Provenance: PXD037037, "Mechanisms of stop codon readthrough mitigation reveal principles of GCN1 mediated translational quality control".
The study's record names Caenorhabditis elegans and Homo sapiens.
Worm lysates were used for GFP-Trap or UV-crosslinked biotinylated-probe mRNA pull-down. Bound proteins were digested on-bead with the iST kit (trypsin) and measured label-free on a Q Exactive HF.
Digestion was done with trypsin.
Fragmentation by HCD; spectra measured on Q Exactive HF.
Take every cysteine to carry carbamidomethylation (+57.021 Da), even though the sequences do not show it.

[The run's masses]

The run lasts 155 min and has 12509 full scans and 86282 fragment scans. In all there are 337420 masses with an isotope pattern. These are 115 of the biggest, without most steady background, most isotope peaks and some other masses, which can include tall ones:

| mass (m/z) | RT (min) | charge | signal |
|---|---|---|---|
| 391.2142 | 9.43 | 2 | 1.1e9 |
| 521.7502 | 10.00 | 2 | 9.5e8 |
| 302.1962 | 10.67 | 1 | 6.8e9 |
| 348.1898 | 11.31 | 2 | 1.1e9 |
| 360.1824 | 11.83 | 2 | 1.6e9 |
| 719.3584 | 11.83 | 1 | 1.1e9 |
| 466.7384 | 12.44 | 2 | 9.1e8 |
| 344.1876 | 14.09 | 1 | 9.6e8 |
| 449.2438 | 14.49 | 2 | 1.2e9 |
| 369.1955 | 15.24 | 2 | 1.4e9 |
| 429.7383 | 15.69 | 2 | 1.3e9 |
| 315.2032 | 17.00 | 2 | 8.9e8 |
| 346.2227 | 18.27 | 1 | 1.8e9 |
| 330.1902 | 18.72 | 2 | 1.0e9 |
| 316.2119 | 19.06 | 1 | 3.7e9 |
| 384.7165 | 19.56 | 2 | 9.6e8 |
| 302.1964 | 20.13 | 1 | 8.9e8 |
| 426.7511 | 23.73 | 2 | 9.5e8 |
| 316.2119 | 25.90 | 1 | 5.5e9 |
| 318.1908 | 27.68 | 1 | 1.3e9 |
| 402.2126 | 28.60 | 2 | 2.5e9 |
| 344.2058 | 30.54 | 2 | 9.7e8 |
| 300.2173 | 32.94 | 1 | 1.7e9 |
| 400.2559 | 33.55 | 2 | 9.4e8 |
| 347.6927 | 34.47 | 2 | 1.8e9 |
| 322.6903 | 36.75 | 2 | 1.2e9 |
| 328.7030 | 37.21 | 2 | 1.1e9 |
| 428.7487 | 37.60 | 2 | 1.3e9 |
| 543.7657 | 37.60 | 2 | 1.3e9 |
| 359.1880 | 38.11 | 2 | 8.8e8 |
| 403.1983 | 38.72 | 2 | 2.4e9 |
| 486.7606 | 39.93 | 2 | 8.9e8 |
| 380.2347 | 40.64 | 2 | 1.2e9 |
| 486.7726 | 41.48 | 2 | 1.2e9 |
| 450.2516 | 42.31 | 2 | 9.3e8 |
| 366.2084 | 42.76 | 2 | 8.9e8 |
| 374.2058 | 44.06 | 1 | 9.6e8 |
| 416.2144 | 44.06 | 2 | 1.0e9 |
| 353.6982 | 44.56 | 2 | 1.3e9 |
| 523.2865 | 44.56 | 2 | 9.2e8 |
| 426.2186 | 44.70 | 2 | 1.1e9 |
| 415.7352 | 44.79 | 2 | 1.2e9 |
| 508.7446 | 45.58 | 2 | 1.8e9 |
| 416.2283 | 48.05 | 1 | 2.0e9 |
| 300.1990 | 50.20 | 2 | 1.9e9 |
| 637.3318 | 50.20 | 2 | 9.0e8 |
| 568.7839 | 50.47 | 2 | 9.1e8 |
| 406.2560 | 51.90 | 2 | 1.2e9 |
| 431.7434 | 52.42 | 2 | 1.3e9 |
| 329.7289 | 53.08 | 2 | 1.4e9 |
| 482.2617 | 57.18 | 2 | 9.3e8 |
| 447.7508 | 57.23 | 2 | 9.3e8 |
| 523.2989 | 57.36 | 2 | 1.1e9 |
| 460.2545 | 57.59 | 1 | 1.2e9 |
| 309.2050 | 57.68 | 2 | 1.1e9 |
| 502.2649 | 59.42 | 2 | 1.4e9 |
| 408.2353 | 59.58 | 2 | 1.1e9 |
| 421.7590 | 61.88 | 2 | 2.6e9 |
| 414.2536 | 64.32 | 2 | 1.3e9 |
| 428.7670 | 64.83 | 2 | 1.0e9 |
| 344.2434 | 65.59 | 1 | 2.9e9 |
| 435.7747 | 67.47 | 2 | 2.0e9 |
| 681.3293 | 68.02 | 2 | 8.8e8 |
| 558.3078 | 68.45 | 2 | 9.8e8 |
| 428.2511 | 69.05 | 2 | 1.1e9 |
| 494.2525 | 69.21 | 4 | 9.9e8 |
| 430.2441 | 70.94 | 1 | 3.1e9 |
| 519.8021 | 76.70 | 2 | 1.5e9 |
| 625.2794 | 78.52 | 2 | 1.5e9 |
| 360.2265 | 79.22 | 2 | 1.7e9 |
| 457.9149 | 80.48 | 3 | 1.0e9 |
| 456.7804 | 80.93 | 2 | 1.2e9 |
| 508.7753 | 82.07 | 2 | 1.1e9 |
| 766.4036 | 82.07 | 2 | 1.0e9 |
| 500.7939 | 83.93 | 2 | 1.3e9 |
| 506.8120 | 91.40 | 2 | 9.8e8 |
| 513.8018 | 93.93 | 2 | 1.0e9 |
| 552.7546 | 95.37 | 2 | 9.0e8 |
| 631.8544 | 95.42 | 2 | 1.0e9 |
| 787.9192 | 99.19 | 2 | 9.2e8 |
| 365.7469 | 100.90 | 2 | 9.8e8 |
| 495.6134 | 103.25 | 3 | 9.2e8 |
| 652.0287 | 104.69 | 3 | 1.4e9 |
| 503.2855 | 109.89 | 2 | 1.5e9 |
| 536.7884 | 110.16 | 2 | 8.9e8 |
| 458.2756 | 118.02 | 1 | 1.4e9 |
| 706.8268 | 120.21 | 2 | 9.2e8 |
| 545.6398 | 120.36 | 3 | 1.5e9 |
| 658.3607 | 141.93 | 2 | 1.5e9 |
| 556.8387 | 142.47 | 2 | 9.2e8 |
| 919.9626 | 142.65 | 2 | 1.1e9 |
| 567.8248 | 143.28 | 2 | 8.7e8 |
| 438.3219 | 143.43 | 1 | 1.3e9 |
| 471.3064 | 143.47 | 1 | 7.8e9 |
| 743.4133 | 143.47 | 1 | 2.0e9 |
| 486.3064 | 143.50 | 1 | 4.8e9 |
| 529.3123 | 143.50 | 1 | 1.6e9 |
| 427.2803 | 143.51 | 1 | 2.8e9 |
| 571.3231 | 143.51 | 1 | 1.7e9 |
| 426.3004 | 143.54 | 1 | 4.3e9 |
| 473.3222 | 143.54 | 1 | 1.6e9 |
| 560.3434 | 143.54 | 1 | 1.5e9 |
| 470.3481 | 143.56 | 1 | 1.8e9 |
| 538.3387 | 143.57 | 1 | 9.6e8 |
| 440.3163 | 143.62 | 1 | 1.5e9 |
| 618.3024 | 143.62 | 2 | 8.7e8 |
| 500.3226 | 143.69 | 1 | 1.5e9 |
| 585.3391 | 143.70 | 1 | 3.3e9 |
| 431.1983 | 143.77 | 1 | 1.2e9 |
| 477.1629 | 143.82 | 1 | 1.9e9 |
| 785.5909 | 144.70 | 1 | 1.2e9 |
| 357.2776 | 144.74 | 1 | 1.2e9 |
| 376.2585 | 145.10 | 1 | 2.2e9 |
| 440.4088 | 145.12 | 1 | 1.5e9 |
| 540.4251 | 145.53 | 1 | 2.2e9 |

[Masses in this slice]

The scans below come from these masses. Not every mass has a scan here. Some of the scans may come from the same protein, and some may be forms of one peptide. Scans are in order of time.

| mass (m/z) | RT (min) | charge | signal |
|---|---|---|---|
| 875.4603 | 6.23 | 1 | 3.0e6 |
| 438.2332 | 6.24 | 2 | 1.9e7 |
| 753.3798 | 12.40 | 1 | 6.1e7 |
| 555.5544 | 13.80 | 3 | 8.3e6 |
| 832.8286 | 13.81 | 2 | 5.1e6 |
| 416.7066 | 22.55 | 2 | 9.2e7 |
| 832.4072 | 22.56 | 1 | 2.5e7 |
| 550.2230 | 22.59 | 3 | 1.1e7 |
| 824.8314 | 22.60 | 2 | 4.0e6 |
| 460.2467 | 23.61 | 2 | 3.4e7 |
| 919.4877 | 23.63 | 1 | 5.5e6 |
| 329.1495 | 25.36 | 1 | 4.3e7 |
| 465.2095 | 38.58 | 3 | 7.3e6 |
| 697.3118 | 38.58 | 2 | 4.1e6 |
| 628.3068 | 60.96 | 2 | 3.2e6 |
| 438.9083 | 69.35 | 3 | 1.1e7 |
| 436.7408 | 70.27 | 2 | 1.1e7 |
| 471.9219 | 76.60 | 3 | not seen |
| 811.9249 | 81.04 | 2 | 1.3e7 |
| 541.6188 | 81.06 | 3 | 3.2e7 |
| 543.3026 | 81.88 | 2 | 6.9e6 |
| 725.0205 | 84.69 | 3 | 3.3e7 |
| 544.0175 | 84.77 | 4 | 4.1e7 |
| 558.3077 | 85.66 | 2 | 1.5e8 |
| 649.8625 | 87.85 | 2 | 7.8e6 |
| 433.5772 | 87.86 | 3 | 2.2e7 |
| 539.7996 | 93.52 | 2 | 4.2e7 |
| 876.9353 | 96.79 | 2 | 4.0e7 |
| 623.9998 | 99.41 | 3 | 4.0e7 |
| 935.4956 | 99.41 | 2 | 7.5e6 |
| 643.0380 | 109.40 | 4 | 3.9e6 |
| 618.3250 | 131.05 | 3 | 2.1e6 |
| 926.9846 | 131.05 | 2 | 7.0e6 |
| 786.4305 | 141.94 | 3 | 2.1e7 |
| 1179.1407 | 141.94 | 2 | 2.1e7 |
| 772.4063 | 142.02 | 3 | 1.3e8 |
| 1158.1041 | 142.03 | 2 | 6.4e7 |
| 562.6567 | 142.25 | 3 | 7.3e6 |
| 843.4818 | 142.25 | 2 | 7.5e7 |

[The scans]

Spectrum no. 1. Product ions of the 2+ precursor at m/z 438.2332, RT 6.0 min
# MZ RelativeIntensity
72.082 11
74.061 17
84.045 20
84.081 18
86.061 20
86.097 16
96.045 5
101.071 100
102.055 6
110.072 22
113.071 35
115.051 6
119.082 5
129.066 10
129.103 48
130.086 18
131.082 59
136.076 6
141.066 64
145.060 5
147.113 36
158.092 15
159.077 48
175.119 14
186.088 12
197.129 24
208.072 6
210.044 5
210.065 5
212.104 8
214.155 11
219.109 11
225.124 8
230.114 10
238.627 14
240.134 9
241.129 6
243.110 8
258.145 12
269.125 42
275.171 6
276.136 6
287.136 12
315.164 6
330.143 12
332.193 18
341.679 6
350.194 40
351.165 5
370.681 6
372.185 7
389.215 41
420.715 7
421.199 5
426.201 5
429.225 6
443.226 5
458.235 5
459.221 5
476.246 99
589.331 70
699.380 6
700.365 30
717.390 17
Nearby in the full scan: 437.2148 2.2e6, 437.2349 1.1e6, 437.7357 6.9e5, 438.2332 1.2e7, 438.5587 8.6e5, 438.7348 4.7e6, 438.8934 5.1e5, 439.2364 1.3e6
What it could be:
1. GTQLSGGQK (very strong, 99%)
Assigned peaks:
* 101.071 = Imm-Q
* 476.246 = y5
* 589.331 = y6
* 141.066 = b2-18
* 131.082 = a2
* 159.077 = b2
* 129.103 = y1-18
* 269.125 = b3-18
* 389.215 = y4
* 350.194 = y7-18(2+)
* 147.113 = y1
* 700.365 = y7-17
* 84.045 = Imm-Q-17
* 332.193 = y3
* 84.081 = Imm-K-17
* 130.086 = y1-17
* 74.061 = Imm-T
* 717.390 = y7
* 86.097 = Imm-L/I
* 158.092 = int(GQ-28)
* 238.627 = y5(2+)
* 258.145 = y2-17
* 186.088 = int(GQ)
* 287.136 = b3
* 330.143 = int(SGGQ)
* 230.114 = y5-17(2+)
* 243.110 = int(GGQ)
* 372.185 = y4-17
* 429.225 = precursor-18(2+)
* 315.164 = y3-17
* 699.380 = y7-18
* 275.171 = y2
* 115.051 = int(GG)
* 145.060 = int(SG)
* 458.235 = y5-18
* 459.221 = y5-17

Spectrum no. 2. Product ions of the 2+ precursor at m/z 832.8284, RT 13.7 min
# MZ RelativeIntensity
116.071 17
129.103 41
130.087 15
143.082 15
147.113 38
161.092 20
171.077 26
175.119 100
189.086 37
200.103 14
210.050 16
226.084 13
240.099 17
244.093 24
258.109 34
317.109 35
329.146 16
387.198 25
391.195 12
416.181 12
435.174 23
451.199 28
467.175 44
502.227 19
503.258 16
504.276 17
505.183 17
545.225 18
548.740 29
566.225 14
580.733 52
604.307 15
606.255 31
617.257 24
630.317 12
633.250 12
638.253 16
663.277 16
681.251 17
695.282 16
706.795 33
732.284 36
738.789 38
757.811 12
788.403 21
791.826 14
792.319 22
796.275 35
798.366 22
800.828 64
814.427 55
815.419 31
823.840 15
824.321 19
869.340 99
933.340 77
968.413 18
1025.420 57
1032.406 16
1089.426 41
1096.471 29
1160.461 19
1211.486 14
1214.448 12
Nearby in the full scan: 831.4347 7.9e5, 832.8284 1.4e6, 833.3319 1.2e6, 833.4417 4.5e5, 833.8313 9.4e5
What it could be:
1. STSNDAGVHDDDM(ox)ER (very strong, 99%)
Assigned peaks:
* 175.119 = y1
* 869.340 = y7-64
* 933.340 = y7
* 800.828 = precursor-64(2+)
* 580.733 = y10(2+)
* 467.175 = y7(2+)
* 1089.426 = y9
* 738.789 = y13(2+)
* 189.086 = b2
* 732.284 = y6-64
* 317.109 = int(SND)
* 796.275 = y6
* 258.109 = b3-18
* 606.255 = y11-64(2+)
* 548.740 = y10-64(2+)
* 1096.471 = y10-64
* 451.199 = y3
* 171.077 = b2-18
* 387.198 = y3-64
* 244.093 = int(DAG)
* 617.257 = y5-64
* 435.174 = y7-64(2+)
* 161.092 = a2
* 1160.461 = y10
* 502.227 = y4-64
* 824.321 = precursor-17(2+)
* 968.413 = y8-64
* 545.225 = y9(2+)
* 681.251 = y5
* 505.183 = b5
* 1032.406 = y8
* 638.253 = y11(2+)
* 695.282 = y12(2+)
* 566.225 = y4
* 1211.486 = y11-64
* 633.250 = b7
* 1214.448 = b12

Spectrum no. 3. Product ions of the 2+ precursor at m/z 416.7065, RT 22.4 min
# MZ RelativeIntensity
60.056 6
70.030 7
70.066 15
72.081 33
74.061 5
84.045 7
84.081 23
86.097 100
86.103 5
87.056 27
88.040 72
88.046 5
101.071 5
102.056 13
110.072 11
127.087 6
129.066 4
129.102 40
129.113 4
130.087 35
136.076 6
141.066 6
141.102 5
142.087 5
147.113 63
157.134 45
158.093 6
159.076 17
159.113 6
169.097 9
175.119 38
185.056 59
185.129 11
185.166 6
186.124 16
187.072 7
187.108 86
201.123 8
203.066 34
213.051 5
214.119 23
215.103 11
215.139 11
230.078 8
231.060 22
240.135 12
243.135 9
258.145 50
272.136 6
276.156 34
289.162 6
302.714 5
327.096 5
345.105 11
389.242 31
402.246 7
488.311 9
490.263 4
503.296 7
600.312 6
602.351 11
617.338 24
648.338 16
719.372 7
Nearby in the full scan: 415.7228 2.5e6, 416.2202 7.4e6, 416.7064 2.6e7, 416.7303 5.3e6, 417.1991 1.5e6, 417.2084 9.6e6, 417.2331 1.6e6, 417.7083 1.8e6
What it could be:
1. DDNVIEK (very strong, 99%)
Assigned peaks:
* 86.097 = Imm-L/I
* 88.040 = a1
* 147.113 = y1
* 258.145 = y2-18
* 129.102 = y1-18
* 130.087 = y1-17
* 203.066 = a2
* 276.156 = y2
* 72.081 = Imm-V
* 389.242 = y3
* 87.056 = Imm-N
* 84.081 = Imm-K-17
* 214.119 = int(NV)
* 231.060 = b2
* 186.124 = int(NV-28)
* 102.056 = Imm-E
* 215.139 = int(IE-28)
* 602.351 = y5
* 345.105 = b3
* 488.311 = y4
* 243.135 = int(IE)
* 230.078 = int(DN)
* 84.045 = Imm-E-18
* 213.051 = b2-18
* 327.096 = b3-18

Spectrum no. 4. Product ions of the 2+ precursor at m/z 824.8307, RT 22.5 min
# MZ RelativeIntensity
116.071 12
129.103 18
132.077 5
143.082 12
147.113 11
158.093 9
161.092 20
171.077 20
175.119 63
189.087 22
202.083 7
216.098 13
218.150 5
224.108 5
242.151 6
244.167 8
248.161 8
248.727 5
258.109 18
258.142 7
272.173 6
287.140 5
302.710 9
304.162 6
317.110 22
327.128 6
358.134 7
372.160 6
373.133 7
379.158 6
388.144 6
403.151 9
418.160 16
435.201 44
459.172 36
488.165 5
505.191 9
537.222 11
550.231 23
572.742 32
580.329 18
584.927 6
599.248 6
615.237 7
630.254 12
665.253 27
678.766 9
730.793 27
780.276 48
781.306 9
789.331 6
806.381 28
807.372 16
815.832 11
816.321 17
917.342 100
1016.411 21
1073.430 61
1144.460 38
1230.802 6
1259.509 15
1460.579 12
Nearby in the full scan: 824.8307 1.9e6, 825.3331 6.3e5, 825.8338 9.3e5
Compared with scan 2, the neutral mass is about 16.00 Da lighter. The peaks in common include that scan's b2, b5 and y1. Moved by the same mass: that scan's y3 to 435.201, y4 to 550.231, y5 to 665.253, y6 to 780.276, y7 to 917.342.
What it could be:
1. STSNDAGVHDDDMER (very strong, 99%)
Assigned peaks:
* 917.342 = y7
* 175.119 = y1
* 1073.430 = y9
* 780.276 = y6
* 435.201 = y3
* 1144.460 = y10
* 459.172 = y7(2+)
* 572.742 = y10(2+)
* 665.253 = y5
* 730.793 = y13(2+)
* 550.231 = y4
* 189.087 = b2
* 317.110 = int(SND)
* 1016.411 = y8
* 161.092 = a2
* 171.077 = b2-18
* 258.109 = b3-18
* 816.321 = precursor-17(2+)
* 418.160 = int(TSND)
* 1259.509 = y11
* 630.254 = y11(2+)
* 1460.579 = y13
* 537.222 = y9(2+)
* 815.832 = precursor-18(2+)
* 158.093 = y1-17
* 505.191 = b5
* 781.306 = y14(2+)
* 678.766 = y12-17(2+)
* 202.083 = int(SN)
* 615.237 = b7-18
* 358.134 = int(NDAG)
* 373.133 = b4-17
* 388.144 = int(SNDA)
* 304.162 = y2
* 287.140 = y2-17
* 488.165 = b5-17

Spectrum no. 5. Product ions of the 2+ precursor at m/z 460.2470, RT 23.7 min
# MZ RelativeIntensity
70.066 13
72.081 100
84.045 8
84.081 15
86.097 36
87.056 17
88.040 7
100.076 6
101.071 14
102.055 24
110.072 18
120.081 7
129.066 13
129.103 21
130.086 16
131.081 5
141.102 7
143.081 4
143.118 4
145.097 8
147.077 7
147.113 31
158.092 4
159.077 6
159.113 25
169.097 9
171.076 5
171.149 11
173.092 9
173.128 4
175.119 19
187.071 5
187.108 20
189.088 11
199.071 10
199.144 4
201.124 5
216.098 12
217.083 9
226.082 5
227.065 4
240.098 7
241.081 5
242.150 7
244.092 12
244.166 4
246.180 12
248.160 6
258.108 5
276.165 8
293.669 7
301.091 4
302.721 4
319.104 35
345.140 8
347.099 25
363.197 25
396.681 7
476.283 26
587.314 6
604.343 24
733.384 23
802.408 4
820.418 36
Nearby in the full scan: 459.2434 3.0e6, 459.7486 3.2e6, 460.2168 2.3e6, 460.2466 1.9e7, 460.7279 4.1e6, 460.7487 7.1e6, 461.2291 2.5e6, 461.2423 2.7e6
What it could be:
1. VSEQLSTR (very strong, 99%)
Assigned peaks:
* 72.081 = Imm-V
* 86.097 = Imm-L/I
* 820.418 = y7
* 476.283 = y4
* 363.197 = y3
* 159.113 = a2
* 604.343 = y5
* 102.055 = Imm-E
* 733.384 = y6
* 187.108 = b2
* 175.119 = y1
* 101.071 = Imm-Q
* 189.088 = int(ST)
* 199.071 = int(SE-18)
* 217.083 = int(SE)
* 169.097 = b2-18
* 276.165 = y2
* 345.140 = int(SEQ)
* 84.045 = Imm-E-18
* 242.150 = int(QL)
* 293.669 = y5-18(2+)
* 240.098 = int(EQ-18)
* 587.314 = y5-17
* 201.124 = int(LS)
* 171.076 = int(ST-18)
* 258.108 = int(EQ)
* 173.128 = int(LS-28)
* 802.408 = y7-18
* 158.092 = y1-17

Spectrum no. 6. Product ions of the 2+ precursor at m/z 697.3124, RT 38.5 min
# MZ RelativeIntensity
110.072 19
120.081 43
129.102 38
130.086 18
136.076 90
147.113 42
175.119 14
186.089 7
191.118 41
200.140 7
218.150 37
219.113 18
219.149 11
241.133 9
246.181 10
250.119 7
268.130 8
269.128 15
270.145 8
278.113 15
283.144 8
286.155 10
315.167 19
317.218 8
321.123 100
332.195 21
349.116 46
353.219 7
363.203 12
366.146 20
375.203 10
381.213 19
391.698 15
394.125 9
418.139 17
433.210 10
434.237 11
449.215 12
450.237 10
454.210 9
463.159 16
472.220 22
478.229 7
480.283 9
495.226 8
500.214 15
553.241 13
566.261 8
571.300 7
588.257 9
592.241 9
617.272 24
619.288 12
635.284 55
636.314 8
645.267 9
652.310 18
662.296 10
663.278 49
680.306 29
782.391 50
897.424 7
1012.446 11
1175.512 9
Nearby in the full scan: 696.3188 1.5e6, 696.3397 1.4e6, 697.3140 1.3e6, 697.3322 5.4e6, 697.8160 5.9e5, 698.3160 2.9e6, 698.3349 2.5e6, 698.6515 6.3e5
What it could be:
1. AFYDDPNHSATR (very strong, 99%)
Assigned peaks:
* 136.076 = Imm-Y
* 782.391 = y7
* 120.081 = Imm-F
* 191.118 = a2
* 110.072 = Imm-H
* 219.113 = b2
* 391.698 = y7(2+)
* 175.119 = y1
* 449.215 = y8(2+)
* 1012.446 = y9
* 434.237 = y4
* 394.125 = int(YDD)
* 588.257 = y10(2+)
* 1175.512 = y10
* 897.424 = y8
* 571.300 = y5

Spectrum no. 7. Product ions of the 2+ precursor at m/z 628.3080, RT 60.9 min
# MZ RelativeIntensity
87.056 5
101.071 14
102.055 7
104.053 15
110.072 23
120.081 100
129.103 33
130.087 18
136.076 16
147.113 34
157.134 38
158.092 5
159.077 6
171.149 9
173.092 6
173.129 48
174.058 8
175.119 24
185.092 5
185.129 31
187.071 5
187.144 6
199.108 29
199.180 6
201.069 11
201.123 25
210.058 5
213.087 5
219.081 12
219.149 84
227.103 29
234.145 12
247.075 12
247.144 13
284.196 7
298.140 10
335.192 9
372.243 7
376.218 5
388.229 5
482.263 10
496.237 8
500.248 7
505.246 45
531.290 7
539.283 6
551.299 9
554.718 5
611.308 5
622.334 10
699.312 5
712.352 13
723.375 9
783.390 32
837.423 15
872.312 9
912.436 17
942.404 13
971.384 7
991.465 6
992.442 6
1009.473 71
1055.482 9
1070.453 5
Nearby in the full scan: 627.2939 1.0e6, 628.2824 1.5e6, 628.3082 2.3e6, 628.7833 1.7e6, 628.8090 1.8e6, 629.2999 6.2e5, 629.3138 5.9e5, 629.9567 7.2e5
What it could be:
1. FVGDNTAYNVR (very strong, 99%)
Assigned peaks:
* 120.081 = Imm-F
* 219.149 = a2
* 1009.473 = y9
* 505.246 = y9(2+)
* 175.119 = y1
* 136.076 = Imm-Y
* 837.423 = y7
* 247.144 = b2
* 622.334 = y5
* 723.375 = y6
* 551.299 = y4
* 496.237 = y9-18(2+)
* 992.442 = y9-17
* 991.465 = y9-18
* 388.229 = y3
* 87.056 = Imm-N
* 158.092 = y1-17
Further peaks fit a co-eluting peptide: MDPEATEFTSK/2 at m/z 628.28, with y1 147.113, y2 234.145, b2 247.075, y3 335.192, y4 482.263, y5 611.308, y6 712.352, y7 783.390, y8 912.436

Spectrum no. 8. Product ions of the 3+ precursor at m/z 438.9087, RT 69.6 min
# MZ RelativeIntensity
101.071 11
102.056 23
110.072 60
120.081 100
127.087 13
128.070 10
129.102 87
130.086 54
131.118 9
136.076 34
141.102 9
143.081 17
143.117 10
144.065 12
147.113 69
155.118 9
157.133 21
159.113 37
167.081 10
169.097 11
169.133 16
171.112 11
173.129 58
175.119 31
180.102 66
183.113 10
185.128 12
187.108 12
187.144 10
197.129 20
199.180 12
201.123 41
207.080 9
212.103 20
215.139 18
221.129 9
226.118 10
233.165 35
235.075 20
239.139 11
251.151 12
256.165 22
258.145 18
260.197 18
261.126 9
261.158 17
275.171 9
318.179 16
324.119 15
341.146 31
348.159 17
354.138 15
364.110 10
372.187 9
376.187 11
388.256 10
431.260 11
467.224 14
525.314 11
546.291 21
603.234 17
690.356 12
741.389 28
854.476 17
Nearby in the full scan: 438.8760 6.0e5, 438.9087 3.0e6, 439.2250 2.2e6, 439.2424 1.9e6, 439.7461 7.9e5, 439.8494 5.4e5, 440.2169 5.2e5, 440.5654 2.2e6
What it could be:
1. IM(ox)SLISEHLQK (very strong, 99%)
Assigned peaks:
* 129.102 = y1-18
* 147.113 = y1
* 110.072 = Imm-H
* 130.086 = y1-17
* 741.389 = y6
* 102.056 = Imm-E
* 197.129 = b2-64
* 258.145 = y2-17
* 854.476 = y7
* 348.159 = b3
* 354.138 = int(SEH)
* 467.224 = int(ISEH)
* 101.071 = Imm-Q
* 525.314 = y4
* 388.256 = y3
* 275.171 = y2
* 261.126 = b2

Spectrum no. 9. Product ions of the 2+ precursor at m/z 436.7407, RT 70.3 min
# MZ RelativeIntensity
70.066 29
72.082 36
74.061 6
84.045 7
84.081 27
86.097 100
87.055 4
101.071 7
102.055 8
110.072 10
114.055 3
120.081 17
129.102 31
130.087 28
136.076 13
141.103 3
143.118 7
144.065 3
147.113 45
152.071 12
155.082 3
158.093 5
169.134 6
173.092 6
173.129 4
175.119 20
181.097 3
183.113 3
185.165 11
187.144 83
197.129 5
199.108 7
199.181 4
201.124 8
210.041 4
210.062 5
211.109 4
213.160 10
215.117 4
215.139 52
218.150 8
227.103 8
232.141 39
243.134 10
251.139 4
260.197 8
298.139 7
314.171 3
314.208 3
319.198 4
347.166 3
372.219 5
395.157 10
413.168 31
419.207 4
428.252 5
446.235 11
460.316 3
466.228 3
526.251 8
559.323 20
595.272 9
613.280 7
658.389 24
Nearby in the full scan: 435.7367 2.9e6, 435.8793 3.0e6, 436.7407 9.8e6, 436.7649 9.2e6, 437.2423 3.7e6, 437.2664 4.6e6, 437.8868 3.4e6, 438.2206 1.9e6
What it could be:
1. TIDPADLK (moderate, 75%)
Assigned peaks:
* 86.097 = Imm-L/I
* 187.144 = a2
* 215.139 = b2
* 147.113 = y1
* 129.102 = y1-18
* 70.066 = Imm-P
* 130.087 = y1-17
* 84.081 = Imm-K-17
* 595.272 = b6-18
* 260.197 = y2
* 613.280 = b6
* 74.061 = a1
* 428.252 = y4-18
* 197.129 = b2-18
* 215.117 = y4-17(2+)

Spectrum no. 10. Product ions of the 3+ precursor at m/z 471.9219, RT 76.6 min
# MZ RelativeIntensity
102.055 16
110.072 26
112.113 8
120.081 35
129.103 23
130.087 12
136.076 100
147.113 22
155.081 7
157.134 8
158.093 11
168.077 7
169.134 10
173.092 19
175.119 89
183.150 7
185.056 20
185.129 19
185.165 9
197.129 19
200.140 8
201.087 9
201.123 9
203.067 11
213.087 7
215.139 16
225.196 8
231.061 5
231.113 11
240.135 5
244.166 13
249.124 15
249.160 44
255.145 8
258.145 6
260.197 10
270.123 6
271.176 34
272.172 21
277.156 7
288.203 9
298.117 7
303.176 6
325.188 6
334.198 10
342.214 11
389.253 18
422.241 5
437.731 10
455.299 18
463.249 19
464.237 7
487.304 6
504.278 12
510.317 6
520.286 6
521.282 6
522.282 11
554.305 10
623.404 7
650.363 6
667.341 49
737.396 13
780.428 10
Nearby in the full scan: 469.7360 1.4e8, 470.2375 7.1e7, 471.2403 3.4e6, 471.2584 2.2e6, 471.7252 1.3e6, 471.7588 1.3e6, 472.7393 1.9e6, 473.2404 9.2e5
What it could be:
1. ELSPLHSYAIQR (very strong, 99%)
Assigned peaks:
* 136.076 = Imm-Y
* 175.119 = y1
* 110.072 = Imm-H
* 215.139 = a2
* 102.055 = a1
* 737.396 = y6
* 158.093 = y1-17
* 437.731 = y7(2+)
* 464.237 = b8(2+)
* 487.304 = y4
* 650.363 = y5
* 303.176 = y2

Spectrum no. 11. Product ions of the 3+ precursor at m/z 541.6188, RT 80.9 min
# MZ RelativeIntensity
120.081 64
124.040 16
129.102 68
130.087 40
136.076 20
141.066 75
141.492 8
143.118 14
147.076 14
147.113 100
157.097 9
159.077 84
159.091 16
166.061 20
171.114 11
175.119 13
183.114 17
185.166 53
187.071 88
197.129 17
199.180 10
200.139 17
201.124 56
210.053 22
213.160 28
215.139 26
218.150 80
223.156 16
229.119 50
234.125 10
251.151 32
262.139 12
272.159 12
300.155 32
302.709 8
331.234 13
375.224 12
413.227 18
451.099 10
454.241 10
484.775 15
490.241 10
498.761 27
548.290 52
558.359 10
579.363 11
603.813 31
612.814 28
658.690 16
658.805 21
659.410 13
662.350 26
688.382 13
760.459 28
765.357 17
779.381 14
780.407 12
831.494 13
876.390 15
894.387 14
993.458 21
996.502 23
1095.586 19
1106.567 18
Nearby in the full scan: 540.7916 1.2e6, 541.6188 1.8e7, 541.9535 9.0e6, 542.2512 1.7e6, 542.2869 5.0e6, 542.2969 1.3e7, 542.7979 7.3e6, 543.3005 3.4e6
What it could be:
1. GEIVEVGNHDELIAK (very strong, 99%)
Assigned peaks:
* 147.113 = y1
* 187.071 = b2
* 159.077 = a2
* 218.150 = y2
* 129.102 = y1-18
* 201.124 = y2-17
* 185.166 = int(IV-28)
* 548.290 = y10(2+)
* 229.119 = int(VE)
* 130.087 = y1-17
* 300.155 = b3
* 603.813 = y11-18(2+)
* 213.160 = int(IV)
* 612.814 = y11(2+)
* 498.761 = y9(2+)
* 662.350 = y12(2+)
* 996.502 = y9
* 1095.586 = y10
* 413.227 = y7(2+)
* 200.139 = y2-18
* 688.382 = y6
* 331.234 = y3
* 272.159 = a3
* 490.241 = y9-17(2+)
* 157.097 = int(VG)

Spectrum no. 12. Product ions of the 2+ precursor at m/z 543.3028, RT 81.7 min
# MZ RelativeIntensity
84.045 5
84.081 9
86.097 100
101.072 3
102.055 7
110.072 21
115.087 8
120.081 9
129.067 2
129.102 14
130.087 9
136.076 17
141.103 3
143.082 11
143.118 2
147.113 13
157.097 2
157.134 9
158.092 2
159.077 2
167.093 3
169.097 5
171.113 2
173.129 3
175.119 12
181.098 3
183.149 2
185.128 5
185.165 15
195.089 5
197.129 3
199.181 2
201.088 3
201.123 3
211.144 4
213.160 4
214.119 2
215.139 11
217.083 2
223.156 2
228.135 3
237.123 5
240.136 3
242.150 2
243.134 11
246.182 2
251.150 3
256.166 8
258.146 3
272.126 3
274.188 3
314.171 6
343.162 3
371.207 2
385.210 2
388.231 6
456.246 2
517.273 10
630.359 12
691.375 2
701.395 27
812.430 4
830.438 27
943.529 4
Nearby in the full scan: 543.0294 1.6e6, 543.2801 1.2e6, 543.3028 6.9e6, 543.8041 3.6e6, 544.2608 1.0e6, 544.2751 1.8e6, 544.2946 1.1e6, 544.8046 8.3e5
What it could be:
1. AAIEALENVR (very strong, 99%)
Assigned peaks:
* 86.097 = Imm-L/I
* 830.438 = y7
* 701.395 = y6
* 175.119 = y1
* 630.359 = y5
* 215.139 = int(IE-28)
* 243.134 = int(IE)
* 143.082 = b2
* 517.273 = y4
* 157.134 = int(AI-28)
* 115.087 = a2
* 256.166 = b3
* 102.055 = Imm-E
* 388.231 = y3
* 314.171 = int(AIE)
* 185.128 = int(AI)
* 84.045 = Imm-E-18
* 943.529 = y8
* 201.088 = int(EA)
* 274.188 = y2
* 343.162 = int(ENV)
* 371.207 = y3-17
* 385.210 = b4
* 158.092 = y1-17
* 214.119 = int(NV)
* 456.246 = b5

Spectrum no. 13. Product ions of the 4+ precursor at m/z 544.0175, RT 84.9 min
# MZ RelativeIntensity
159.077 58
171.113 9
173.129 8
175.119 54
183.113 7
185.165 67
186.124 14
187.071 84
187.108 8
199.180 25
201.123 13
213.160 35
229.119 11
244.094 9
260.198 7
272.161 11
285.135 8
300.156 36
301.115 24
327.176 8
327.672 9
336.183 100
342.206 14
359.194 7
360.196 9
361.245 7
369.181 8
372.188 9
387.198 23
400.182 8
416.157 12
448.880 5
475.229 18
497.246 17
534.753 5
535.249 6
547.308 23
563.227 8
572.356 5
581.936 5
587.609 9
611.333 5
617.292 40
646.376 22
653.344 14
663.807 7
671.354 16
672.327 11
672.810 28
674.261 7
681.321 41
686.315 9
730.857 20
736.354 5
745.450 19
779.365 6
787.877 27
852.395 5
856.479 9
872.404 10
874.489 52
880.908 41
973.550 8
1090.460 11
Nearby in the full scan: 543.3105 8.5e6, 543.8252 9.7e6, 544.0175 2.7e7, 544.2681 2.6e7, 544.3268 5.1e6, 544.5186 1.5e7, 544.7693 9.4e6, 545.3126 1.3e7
What it could be:
1. GEIIGENVQFHYDQRPDR (very strong, 99%)
Assigned peaks:
* 336.183 = y5(2+)
* 187.071 = b2
* 159.077 = a2
* 175.119 = y1
* 880.908 = y14(2+)
* 681.321 = y10(2+)
* 617.292 = y9(2+)
* 300.156 = b3
* 672.810 = y10-17(2+)
* 787.877 = y12(2+)
* 301.115 = int(GEN)
* 387.198 = y3
* 730.857 = y11(2+)
* 475.229 = y7(2+)
* 497.246 = int(DQRP)
* 671.354 = y5
* 653.344 = y5-18
* 416.157 = int(HYD)
* 272.161 = a3
* 872.404 = y14-17(2+)
* 171.113 = int(IG)
* 587.609 = y14(3+)
* 327.672 = y5-17(2+)
* 244.094 = int(EN)
* 285.135 = int(FH)
* 327.176 = y5-18(2+)
* 563.227 = int(FHYD)
* 400.182 = int(GENV)
* 779.365 = y12-17(2+)
* 535.249 = y8-17(2+)
* 852.395 = y13(2+)
* 534.753 = y8-18(2+)

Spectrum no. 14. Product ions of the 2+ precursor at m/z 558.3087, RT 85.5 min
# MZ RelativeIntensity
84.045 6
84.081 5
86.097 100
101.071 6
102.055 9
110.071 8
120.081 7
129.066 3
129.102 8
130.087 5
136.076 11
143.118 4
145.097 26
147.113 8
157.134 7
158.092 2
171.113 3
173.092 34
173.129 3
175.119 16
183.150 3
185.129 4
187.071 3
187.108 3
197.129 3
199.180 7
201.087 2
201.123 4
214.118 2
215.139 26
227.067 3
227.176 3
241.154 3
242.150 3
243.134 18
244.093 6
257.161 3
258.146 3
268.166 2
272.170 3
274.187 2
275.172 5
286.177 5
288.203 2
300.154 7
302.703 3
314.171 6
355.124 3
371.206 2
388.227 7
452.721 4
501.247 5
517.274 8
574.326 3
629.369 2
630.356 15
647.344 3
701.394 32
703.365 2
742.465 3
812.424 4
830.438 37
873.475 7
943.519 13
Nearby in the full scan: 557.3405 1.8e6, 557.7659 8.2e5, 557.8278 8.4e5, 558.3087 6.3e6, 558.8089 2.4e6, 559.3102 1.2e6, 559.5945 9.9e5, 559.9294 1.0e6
What it could be:
1. TAIEALENVR (very strong, 99%)
Assigned peaks:
* 86.097 = Imm-L/I
* 830.438 = y7
* 173.092 = b2
* 701.394 = y6
* 215.139 = int(IE-28)
* 145.097 = a2
* 243.134 = int(IE)
* 175.119 = y1
* 630.356 = y5
* 943.519 = y8
* 102.055 = Imm-E
* 517.274 = y4
* 157.134 = int(AI-28)
* 388.227 = y3
* 244.093 = int(EN)
* 314.171 = int(AIE)
* 84.045 = Imm-E-18
* 286.177 = b3
* 812.424 = y7-18
* 185.129 = int(AI)
* 257.161 = y2-17
* 268.166 = b3-18
* 201.087 = int(EA)
* 214.118 = int(NV)
* 371.206 = y3-17
* 158.092 = y1-17
* 274.187 = y2

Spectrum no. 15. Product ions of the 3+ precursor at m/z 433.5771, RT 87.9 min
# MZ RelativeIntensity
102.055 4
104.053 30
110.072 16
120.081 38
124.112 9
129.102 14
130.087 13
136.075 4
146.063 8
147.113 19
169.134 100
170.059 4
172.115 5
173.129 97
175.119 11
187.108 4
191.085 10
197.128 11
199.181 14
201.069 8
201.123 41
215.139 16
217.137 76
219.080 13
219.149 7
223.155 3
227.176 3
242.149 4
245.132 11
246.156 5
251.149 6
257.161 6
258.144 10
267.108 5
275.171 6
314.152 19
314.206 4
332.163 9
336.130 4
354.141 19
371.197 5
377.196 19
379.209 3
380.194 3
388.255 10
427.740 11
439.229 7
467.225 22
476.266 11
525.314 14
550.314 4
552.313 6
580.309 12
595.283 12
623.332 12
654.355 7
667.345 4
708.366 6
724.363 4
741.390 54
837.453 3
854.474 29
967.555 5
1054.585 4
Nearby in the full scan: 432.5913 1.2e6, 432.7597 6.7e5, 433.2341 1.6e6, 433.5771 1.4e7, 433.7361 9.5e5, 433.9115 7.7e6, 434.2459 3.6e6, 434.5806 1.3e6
Against scan 8, this peptide measures about 15.99 Da lighter. The peaks in common include scan 8's y1, y2, y3, y4, y6 and y7. Moved by the same mass: that scan's b2 to 245.132, b3 to 332.163.
What it could be:
1. IMSLISEHLQK (very strong, 99%)
Assigned peaks:
* 217.137 = a2
* 741.390 = y6
* 104.053 = Imm-M
* 854.474 = y7
* 467.225 = int(ISEH)
* 314.152 = b3-18
* 354.141 = int(SEH)
* 147.113 = y1
* 110.072 = Imm-H
* 129.102 = y1-18
* 525.314 = y4
* 130.087 = y1-17
* 245.132 = b2
* 427.740 = y7(2+)
* 388.255 = y3
* 258.144 = y2-17
* 332.163 = b3
* 654.355 = y5
* 275.171 = y2
* 257.161 = y2-18
* 371.197 = y6(2+)
* 967.555 = y8
* 1054.585 = y9
* 724.363 = y6-17
* 102.055 = Imm-E
* 314.206 = int(SLI)
* 336.130 = int(SEH-18)
* 379.209 = int(HLQ)
* 380.194 = int(EHL)
* 837.453 = y7-17

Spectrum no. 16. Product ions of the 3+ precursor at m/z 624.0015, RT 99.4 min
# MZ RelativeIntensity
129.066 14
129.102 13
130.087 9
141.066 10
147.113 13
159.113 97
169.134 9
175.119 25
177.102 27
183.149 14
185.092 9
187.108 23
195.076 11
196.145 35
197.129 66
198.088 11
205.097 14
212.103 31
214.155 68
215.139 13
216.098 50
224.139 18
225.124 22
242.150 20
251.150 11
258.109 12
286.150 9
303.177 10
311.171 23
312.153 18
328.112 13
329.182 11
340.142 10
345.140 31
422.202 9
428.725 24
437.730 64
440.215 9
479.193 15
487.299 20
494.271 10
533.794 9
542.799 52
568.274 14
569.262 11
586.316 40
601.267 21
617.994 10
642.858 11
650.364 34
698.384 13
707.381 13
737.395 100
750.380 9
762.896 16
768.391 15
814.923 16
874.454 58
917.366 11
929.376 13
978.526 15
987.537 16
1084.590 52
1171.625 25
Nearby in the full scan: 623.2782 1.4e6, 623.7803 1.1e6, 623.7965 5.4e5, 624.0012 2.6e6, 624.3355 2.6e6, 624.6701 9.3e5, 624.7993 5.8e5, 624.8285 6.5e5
Relative to scan 10, this peptide measures about 456.24 Da heavier. Recurring here: scan 10's y1, y2, y4, y5, y6 and y7(2+).
What it could be:
1. QLSQELSPLHSYAIQR (very strong, 99%)
Assigned peaks:
* 737.395 = y6
* 214.155 = a2
* 437.730 = y7(2+)
* 874.454 = y7
* 1084.590 = y9
* 542.799 = y9(2+)
* 216.098 = int(SQ)
* 586.316 = y10(2+)
* 650.364 = y5
* 345.140 = int(SQE)
* 175.119 = y1
* 1171.625 = y10
* 428.725 = y7-18(2+)
* 311.171 = b3-18
* 225.124 = b2-17
* 242.150 = b2
* 487.299 = y4
* 312.153 = b3-17
* 224.139 = b2-18
* 814.923 = y14(2+)
* 987.537 = y8
* 762.896 = y13-17(2+)
* 978.526 = b9-18
* 768.391 = b7-18
* 568.274 = b5-18
* 707.381 = y12(2+)
* 258.109 = int(QE)
* 569.262 = b5-17
* 251.150 = int(LH)
* 198.088 = int(SQ-18)
* 642.858 = y11(2+)
* 329.182 = b3
* 617.994 = precursor-18(3+)
* 303.177 = y2
* 494.271 = y8(2+)
* 440.215 = b4-17
* 185.092 = int(SP)
* 286.150 = y2-17
* 533.794 = y9-18(2+)

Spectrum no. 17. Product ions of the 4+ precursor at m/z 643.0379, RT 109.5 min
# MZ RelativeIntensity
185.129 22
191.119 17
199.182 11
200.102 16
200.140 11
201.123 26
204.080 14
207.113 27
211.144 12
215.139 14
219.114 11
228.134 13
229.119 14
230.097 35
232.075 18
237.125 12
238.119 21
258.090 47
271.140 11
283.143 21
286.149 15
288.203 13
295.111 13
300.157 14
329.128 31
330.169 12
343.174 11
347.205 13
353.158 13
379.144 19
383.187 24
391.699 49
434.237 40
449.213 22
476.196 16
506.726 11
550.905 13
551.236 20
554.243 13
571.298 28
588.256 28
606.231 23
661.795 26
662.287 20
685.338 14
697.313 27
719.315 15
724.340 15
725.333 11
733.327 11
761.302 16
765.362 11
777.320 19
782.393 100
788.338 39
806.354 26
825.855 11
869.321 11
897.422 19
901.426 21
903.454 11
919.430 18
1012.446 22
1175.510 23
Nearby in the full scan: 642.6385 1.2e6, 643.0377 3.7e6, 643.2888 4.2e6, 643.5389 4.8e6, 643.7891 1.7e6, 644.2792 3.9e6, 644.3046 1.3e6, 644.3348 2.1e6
Against scan 6, this peptide measures about 1175.51 Da heavier. The peaks in common include scan 6's y5, y7, y7(2+), y8, y8(2+), y9, y10 and y10(2+).
What it could be:
1. SFSHM(ox)LSLPCAFYDDPNHSATR (very strong, 99%)
Assigned peaks:
* 782.393 = y7
* 391.699 = y7(2+)
* 258.090 = int(PC)
* 434.237 = y4
* 788.338 = b7-18
* 230.097 = int(PC-28)
* 329.128 = int(PCA)
* 588.256 = y10(2+)
* 571.298 = y5
* 207.113 = a2
* 697.313 = y12(2+)
* 661.795 = y11(2+)
* 201.123 = int(LS)
* 806.354 = b7
* 383.187 = y7-17(2+)
* 606.231 = b5
* 1175.510 = y10
* 1012.446 = y9
* 449.213 = y8(2+)
* 901.426 = b8-18
* 551.236 = y14(3+) 13C
* 897.422 = y8
* 379.144 = int(CAF)
* 777.320 = y13(2+)
* 232.075 = int(CA)
* 919.430 = b8
* 191.119 = int(AF-28)
* 476.196 = int(PCAF)
* 719.315 = b6
* 286.149 = y5(2+)
* 685.338 = y6
* 204.080 = int(CA-28)
* 229.119 = y6(3+)
* 347.205 = y3
* 550.905 = y14(3+)
* 211.144 = int(LP)
* 219.114 = int(AF)
* 765.362 = y7-17
* 825.855 = y14(2+)
* 343.174 = y6(2+)
* 506.726 = y9(2+)

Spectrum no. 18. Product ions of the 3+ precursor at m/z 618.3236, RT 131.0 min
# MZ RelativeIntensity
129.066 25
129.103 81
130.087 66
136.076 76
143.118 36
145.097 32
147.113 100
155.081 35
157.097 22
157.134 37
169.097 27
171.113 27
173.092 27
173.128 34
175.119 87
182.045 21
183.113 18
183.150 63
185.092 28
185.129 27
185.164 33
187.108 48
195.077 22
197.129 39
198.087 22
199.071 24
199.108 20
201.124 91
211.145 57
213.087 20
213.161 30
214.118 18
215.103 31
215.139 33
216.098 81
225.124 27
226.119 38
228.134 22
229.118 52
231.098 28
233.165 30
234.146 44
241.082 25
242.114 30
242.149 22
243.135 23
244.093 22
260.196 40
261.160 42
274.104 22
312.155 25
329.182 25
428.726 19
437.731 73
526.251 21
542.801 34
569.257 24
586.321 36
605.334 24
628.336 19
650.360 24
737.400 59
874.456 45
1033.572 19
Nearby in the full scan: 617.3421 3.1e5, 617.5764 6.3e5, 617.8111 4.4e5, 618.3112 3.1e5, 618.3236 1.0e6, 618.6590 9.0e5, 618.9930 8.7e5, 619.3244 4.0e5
Relative to scan 16, the neutral mass is about 17.03 Da lighter. Shared peaks include that scan's y1, y5, y6, y7, y7(2+), y9(2+) and y10(2+). Shifted by that mass: scan 16's b2 to 225.124, b3 to 312.155.
What it could be:
1. (pyro)-QLSQELSPLHSYAIQR (very strong, 99%)
Assigned peaks:
* 175.119 = y1
* 136.076 = Imm-Y
* 437.731 = y7(2+)
* 737.400 = y6
* 874.456 = y7
* 197.129 = a2
* 586.321 = y10(2+)
* 542.801 = y9(2+)
* 225.124 = b2
* 329.182 = int(LSQ)
* 312.155 = b3
* 569.257 = b5
* 650.360 = y5
* 428.726 = y7-18(2+)

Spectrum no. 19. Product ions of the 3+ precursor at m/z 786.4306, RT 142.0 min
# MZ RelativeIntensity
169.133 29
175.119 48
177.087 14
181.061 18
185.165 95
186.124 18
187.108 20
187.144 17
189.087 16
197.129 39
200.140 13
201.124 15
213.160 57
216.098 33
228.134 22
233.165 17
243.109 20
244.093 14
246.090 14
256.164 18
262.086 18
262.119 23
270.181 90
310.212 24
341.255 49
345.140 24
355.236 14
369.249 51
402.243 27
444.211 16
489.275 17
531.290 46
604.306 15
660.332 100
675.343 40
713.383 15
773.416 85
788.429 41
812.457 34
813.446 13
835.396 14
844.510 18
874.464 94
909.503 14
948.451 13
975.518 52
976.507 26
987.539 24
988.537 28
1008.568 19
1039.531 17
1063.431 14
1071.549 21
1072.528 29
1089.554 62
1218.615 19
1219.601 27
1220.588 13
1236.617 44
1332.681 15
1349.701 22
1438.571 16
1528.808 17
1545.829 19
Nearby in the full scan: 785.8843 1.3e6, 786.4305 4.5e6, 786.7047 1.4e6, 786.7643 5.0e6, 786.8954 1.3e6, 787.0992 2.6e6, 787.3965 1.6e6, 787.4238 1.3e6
What it could be:
1. VIGVVSQEPVLFNTTIEENIR (very strong, 99%)
Assigned peaks:
* 660.332 = y5
* 185.165 = a2
* 874.464 = y7
* 270.181 = b3
* 773.416 = y6
* 1089.554 = y9
* 213.160 = b2
* 975.518 = y8
* 369.249 = b4
* 341.255 = a4
* 175.119 = y1
* 531.290 = y4
* 1236.617 = y10
* 197.129 = int(PV)
* 812.457 = b8
* 216.098 = int(SQ)
* 169.133 = int(PV-28)
* 1072.528 = y9-17
* 1219.601 = y10-17
* 402.243 = y3
* 310.212 = int(PVL)
* 345.140 = int(SQE)
* 262.119 = int(FN)
* 228.134 = int(NI)
* 1349.701 = y11
* 1071.549 = y9-18
* 187.108 = int(VS)
* 1545.829 = y13
* 1008.568 = b10
* 1218.615 = y10-18
* 256.164 = int(GVV)
* 1528.808 = y13-17
* 444.211 = int(VSQE)
* 1332.681 = y11-17
* 244.093 = int(EN)
* 909.503 = b9
* 200.140 = int(NI-28)

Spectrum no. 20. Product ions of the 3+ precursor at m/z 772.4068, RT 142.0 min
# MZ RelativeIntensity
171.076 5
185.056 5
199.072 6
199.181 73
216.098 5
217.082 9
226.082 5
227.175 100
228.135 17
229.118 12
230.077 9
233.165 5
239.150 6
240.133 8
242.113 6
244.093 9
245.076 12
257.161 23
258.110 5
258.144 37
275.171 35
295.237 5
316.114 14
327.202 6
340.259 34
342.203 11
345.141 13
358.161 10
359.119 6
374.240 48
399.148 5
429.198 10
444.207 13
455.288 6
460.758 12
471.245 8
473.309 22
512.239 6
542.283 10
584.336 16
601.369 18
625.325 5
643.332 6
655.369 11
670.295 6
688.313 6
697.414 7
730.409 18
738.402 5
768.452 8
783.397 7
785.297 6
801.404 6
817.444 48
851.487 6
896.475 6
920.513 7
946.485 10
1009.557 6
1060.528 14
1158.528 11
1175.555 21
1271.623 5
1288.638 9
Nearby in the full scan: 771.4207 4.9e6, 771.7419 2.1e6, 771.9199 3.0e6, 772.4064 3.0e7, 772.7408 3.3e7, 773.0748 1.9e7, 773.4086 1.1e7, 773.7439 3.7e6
What it could be:
1. ILLLDEATSALDNESEQVVQK (very strong, 99%)
Assigned peaks:
* 227.175 = b2
* 199.181 = a2
* 374.240 = y3
* 817.444 = y7
* 258.144 = y2-17
* 275.171 = y2
* 340.259 = b3
* 257.161 = y2-18
* 473.309 = y4
* 1175.555 = y10
* 601.369 = y5
* 730.409 = y6
* 228.135 = int(QV)
* 584.336 = y5-17
* 316.114 = int(DEA)
* 1060.528 = y9
* 345.141 = int(SEQ)
* 444.207 = int(SEQV)
* 245.076 = int(DE)
* 229.118 = int(LD)
* 1158.528 = y10-17
* 342.203 = int(LLD)
* 946.485 = y8
* 358.161 = int(LDE)
* 429.198 = int(LDEA)
* 230.077 = int(DN)
* 217.082 = int(ES)
* 244.093 = int(NE)
* 1288.638 = y11
* 471.245 = int(LLDE)
* 768.452 = b7
* 697.414 = b6
* 1009.557 = b10-18
* 199.072 = int(ES-18)
* 851.487 = b8-18
* 455.288 = int(LLLD)
* 327.202 = int(QVV)
* 359.119 = int(DNE)
* 226.082 = int(NE-18)
* 216.098 = int(NE-28)
* 1271.623 = y11-17
* 258.110 = int(EQ)

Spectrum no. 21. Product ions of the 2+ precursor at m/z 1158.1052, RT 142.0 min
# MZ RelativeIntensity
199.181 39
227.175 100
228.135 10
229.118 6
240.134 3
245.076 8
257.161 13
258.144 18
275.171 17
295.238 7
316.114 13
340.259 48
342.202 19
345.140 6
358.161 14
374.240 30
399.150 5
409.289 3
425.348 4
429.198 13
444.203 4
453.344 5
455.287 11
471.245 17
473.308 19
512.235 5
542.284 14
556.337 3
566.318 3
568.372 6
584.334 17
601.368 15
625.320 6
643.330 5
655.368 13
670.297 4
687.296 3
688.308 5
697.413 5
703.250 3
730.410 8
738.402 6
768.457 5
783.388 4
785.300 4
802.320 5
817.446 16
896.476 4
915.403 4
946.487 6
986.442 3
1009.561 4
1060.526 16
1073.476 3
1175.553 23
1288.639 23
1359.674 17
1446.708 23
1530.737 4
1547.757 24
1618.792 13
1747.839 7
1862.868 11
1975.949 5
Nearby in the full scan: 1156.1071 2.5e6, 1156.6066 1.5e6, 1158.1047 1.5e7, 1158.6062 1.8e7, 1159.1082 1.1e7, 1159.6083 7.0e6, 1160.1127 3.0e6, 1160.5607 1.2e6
Same neutral mass as scan 20, in a different charge state and at about the same time. Shared peaks include scan 20's y4, y5, y6, y7, y8, y9, y10 and y11.
What it could be:
1. ILLLDEATSALDNESEQVVQK (very strong, 99%)
Assigned peaks:
* 227.175 = b2
* 340.259 = b3
* 199.181 = a2
* 374.240 = y3
* 1547.757 = y14
* 1175.553 = y10
* 1288.639 = y11
* 1446.708 = y13
* 342.202 = int(LLD)
* 473.308 = y4
* 258.144 = y2-17
* 275.171 = y2
* 1359.674 = y12
* 471.245 = int(LLDE)
* 1060.526 = y9
* 817.446 = y7
* 601.368 = y5
* 358.161 = int(LDE)
* 316.114 = int(DEA)
* 1618.792 = y15
* 257.161 = y2-18
* 429.198 = int(LDEA)
* 455.287 = int(LLLD)
* 1862.868 = y17
* 228.135 = int(QV)
* 245.076 = int(DE)
* 730.410 = y6
* 1747.839 = y16
* 229.118 = int(LD)
* 946.487 = y8
* 568.372 = b5
* 345.140 = int(SEQ)
* 697.413 = b6
* 1975.949 = y18
* 768.457 = b7
* 453.344 = b4
* 425.348 = a4
* 1530.737 = y14-17
* 1009.561 = b10-18

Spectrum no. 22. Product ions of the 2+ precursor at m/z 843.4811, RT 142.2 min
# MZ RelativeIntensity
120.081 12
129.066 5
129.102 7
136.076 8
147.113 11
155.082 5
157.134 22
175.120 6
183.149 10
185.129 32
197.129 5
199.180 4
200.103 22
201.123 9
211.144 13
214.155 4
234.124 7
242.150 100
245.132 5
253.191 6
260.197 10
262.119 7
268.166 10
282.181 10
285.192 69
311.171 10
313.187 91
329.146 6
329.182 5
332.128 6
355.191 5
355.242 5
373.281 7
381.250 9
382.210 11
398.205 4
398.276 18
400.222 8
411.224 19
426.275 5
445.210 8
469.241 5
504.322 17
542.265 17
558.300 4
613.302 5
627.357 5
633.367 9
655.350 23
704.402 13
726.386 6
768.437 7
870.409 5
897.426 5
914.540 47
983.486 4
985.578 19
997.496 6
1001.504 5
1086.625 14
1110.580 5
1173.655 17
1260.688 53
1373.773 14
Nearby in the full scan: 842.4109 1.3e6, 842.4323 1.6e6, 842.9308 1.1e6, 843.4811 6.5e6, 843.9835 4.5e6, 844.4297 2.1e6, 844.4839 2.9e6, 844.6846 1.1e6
What it could be:
1. LAGAISSTAPIAEMLIK (very strong, 99%)
Assigned peaks:
* 242.150 = b3
* 313.187 = b4
* 285.192 = a4
* 1260.688 = y12
* 914.540 = y8
* 185.129 = b2
* 655.350 = int(PIAEML)
* 200.103 = int(AGA)
* 157.134 = a2
* 985.578 = y9
* 411.224 = int(PIAE)
* 398.276 = a5
* 504.322 = y4
* 1173.655 = y11
* 542.265 = int(PIAEM)
* 1373.773 = y13
* 1086.625 = y10
* 211.144 = int(PI)
* 704.402 = y6
* 147.113 = y1
* 183.149 = int(PI-28)
* 282.181 = int(API)
* 260.197 = y2
* 633.367 = y5
* 201.123 = int(IS)
* 445.210 = int(IAEM)
* 129.102 = y1-18
* 373.281 = y3
* 332.128 = int(AEM)
* 426.275 = b5
* 329.182 = int(GAIS)
* 129.066 = int(AG)
* 245.132 = int(ML)
* 214.155 = a3

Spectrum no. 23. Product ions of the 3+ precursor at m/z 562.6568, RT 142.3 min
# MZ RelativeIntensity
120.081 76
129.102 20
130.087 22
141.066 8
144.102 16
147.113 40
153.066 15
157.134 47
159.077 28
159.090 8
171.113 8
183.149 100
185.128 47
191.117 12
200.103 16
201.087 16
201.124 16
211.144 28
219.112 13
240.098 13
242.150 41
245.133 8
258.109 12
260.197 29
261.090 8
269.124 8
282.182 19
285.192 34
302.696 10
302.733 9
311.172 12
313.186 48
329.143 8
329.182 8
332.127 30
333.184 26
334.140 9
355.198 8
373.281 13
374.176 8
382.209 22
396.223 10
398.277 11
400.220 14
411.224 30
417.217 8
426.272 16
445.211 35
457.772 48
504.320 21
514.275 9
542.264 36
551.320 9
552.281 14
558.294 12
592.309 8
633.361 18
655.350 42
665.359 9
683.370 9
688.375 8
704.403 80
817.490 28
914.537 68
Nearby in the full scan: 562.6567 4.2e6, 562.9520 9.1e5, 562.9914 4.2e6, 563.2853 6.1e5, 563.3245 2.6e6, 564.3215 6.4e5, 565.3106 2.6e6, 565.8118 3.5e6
Same neutral mass as scan 22, at another charge and at about the same time. Recurring here: scan 22's b5, y1, y2, y3, y4, y5, y6 and y8.
What it could be:
1. LAGAISSTAPIAEMLIK (very strong, 99%)
Assigned peaks:
* 704.403 = y6
* 914.537 = y8
* 313.186 = b4
* 457.772 = y8(2+)
* 185.128 = b2
* 157.134 = a2
* 655.350 = int(PIAEML)
* 242.150 = b3
* 147.113 = y1
* 542.264 = int(PIAEM)
* 445.211 = int(IAEM)
* 285.192 = a4
* 411.224 = int(PIAE)
* 332.127 = int(AEM)
* 260.197 = y2
* 817.490 = y7
* 130.087 = y1-17
* 504.320 = y4
* 129.102 = y1-18
* 282.182 = int(API)
* 633.361 = y5
* 426.272 = b5
* 200.103 = int(AGA)
* 373.281 = y3
* 398.277 = a5
* 683.370 = b8-18
* 374.176 = int(EML)
* 329.182 = int(GAIS)

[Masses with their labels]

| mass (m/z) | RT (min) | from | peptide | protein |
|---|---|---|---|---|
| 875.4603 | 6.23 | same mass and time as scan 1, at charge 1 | GTQLSGGQK | pgp-6 (or a close relative) |
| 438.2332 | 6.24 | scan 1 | GTQLSGGQK | pgp-6 (or a close relative) |
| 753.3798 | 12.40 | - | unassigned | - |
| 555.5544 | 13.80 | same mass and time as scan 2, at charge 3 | STSNDAGVHDDDM(ox)ER | pgp-6 |
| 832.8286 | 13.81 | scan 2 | STSNDAGVHDDDM(ox)ER | pgp-6 |
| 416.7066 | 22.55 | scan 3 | DDNVIEK | pgp-6 |
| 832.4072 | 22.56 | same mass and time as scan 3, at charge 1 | DDNVIEK | pgp-6 |
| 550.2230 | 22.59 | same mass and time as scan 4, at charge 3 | STSNDAGVHDDDMER | pgp-6 |
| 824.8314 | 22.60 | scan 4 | STSNDAGVHDDDMER | pgp-6 |
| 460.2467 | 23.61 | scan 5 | VSEQLSTR | pgp-6 |
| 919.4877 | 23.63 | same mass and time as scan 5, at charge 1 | VSEQLSTR | pgp-6 |
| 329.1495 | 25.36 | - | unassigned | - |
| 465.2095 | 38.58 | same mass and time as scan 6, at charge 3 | AFYDDPNHSATR | pgp-6 |
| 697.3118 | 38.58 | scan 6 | AFYDDPNHSATR | pgp-6 |
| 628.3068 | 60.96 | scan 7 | FVGDNTAYNVR | a variant or close relative of pgp-6 |
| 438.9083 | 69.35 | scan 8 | IM(ox)SLISEHLQK | pgp-6 |
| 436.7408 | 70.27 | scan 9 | TIDPADLK (uncertain) | a variant or close relative of pgp-6, if the peptide is right |
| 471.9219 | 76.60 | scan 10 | ELSPLHSYAIQR | pgp-6 |
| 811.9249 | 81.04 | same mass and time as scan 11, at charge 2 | GEIVEVGNHDELIAK | pgp-6 |
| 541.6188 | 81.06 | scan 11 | GEIVEVGNHDELIAK | pgp-6 |
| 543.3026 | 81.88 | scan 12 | AAIEALENVR | a variant or close relative of pgp-6 |
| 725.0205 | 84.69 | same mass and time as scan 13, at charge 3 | GEIIGENVQFHYDQRPDR | pgp-6 |
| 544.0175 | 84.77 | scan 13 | GEIIGENVQFHYDQRPDR | pgp-6 |
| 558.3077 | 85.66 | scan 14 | TAIEALENVR | pgp-6 |
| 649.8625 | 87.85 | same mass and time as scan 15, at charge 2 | IMSLISEHLQK | pgp-6 |
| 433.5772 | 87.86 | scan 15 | IMSLISEHLQK | pgp-6 |
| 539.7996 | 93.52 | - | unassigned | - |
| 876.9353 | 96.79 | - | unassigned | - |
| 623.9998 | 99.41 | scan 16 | QLSQELSPLHSYAIQR | pgp-6 |
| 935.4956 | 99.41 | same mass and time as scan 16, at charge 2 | QLSQELSPLHSYAIQR | pgp-6 |
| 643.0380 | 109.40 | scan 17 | SFSHM(ox)LSLPCAFYDDPNHSATR | pgp-6 |
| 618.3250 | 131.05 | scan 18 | (pyro)-QLSQELSPLHSYAIQR | pgp-6 |
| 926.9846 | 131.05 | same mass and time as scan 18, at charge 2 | (pyro)-QLSQELSPLHSYAIQR | pgp-6 |
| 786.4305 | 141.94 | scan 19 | VIGVVSQEPVLFNTTIEENIR | pgp-6 |
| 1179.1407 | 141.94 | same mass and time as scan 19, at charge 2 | VIGVVSQEPVLFNTTIEENIR | pgp-6 |
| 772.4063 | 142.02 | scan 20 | ILLLDEATSALDNESEQVVQK | pgp-6 |
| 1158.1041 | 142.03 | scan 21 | ILLLDEATSALDNESEQVVQK | pgp-6 |
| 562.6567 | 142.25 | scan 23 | LAGAISSTAPIAEMLIK | pgp-6 |
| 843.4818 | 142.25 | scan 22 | LAGAISSTAPIAEMLIK | pgp-6 |

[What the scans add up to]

- Scans 1, 2, 3, 4, 5, 6, 7, 8, 10, 11, 12, 13, 14, 15, 16, 17, 18, 19, 20, 21, 22 and 23: 17 peptides of p-GlycoProtein related (pgp-6, Q22656) or of its close relatives. Scan 9 may belong here too.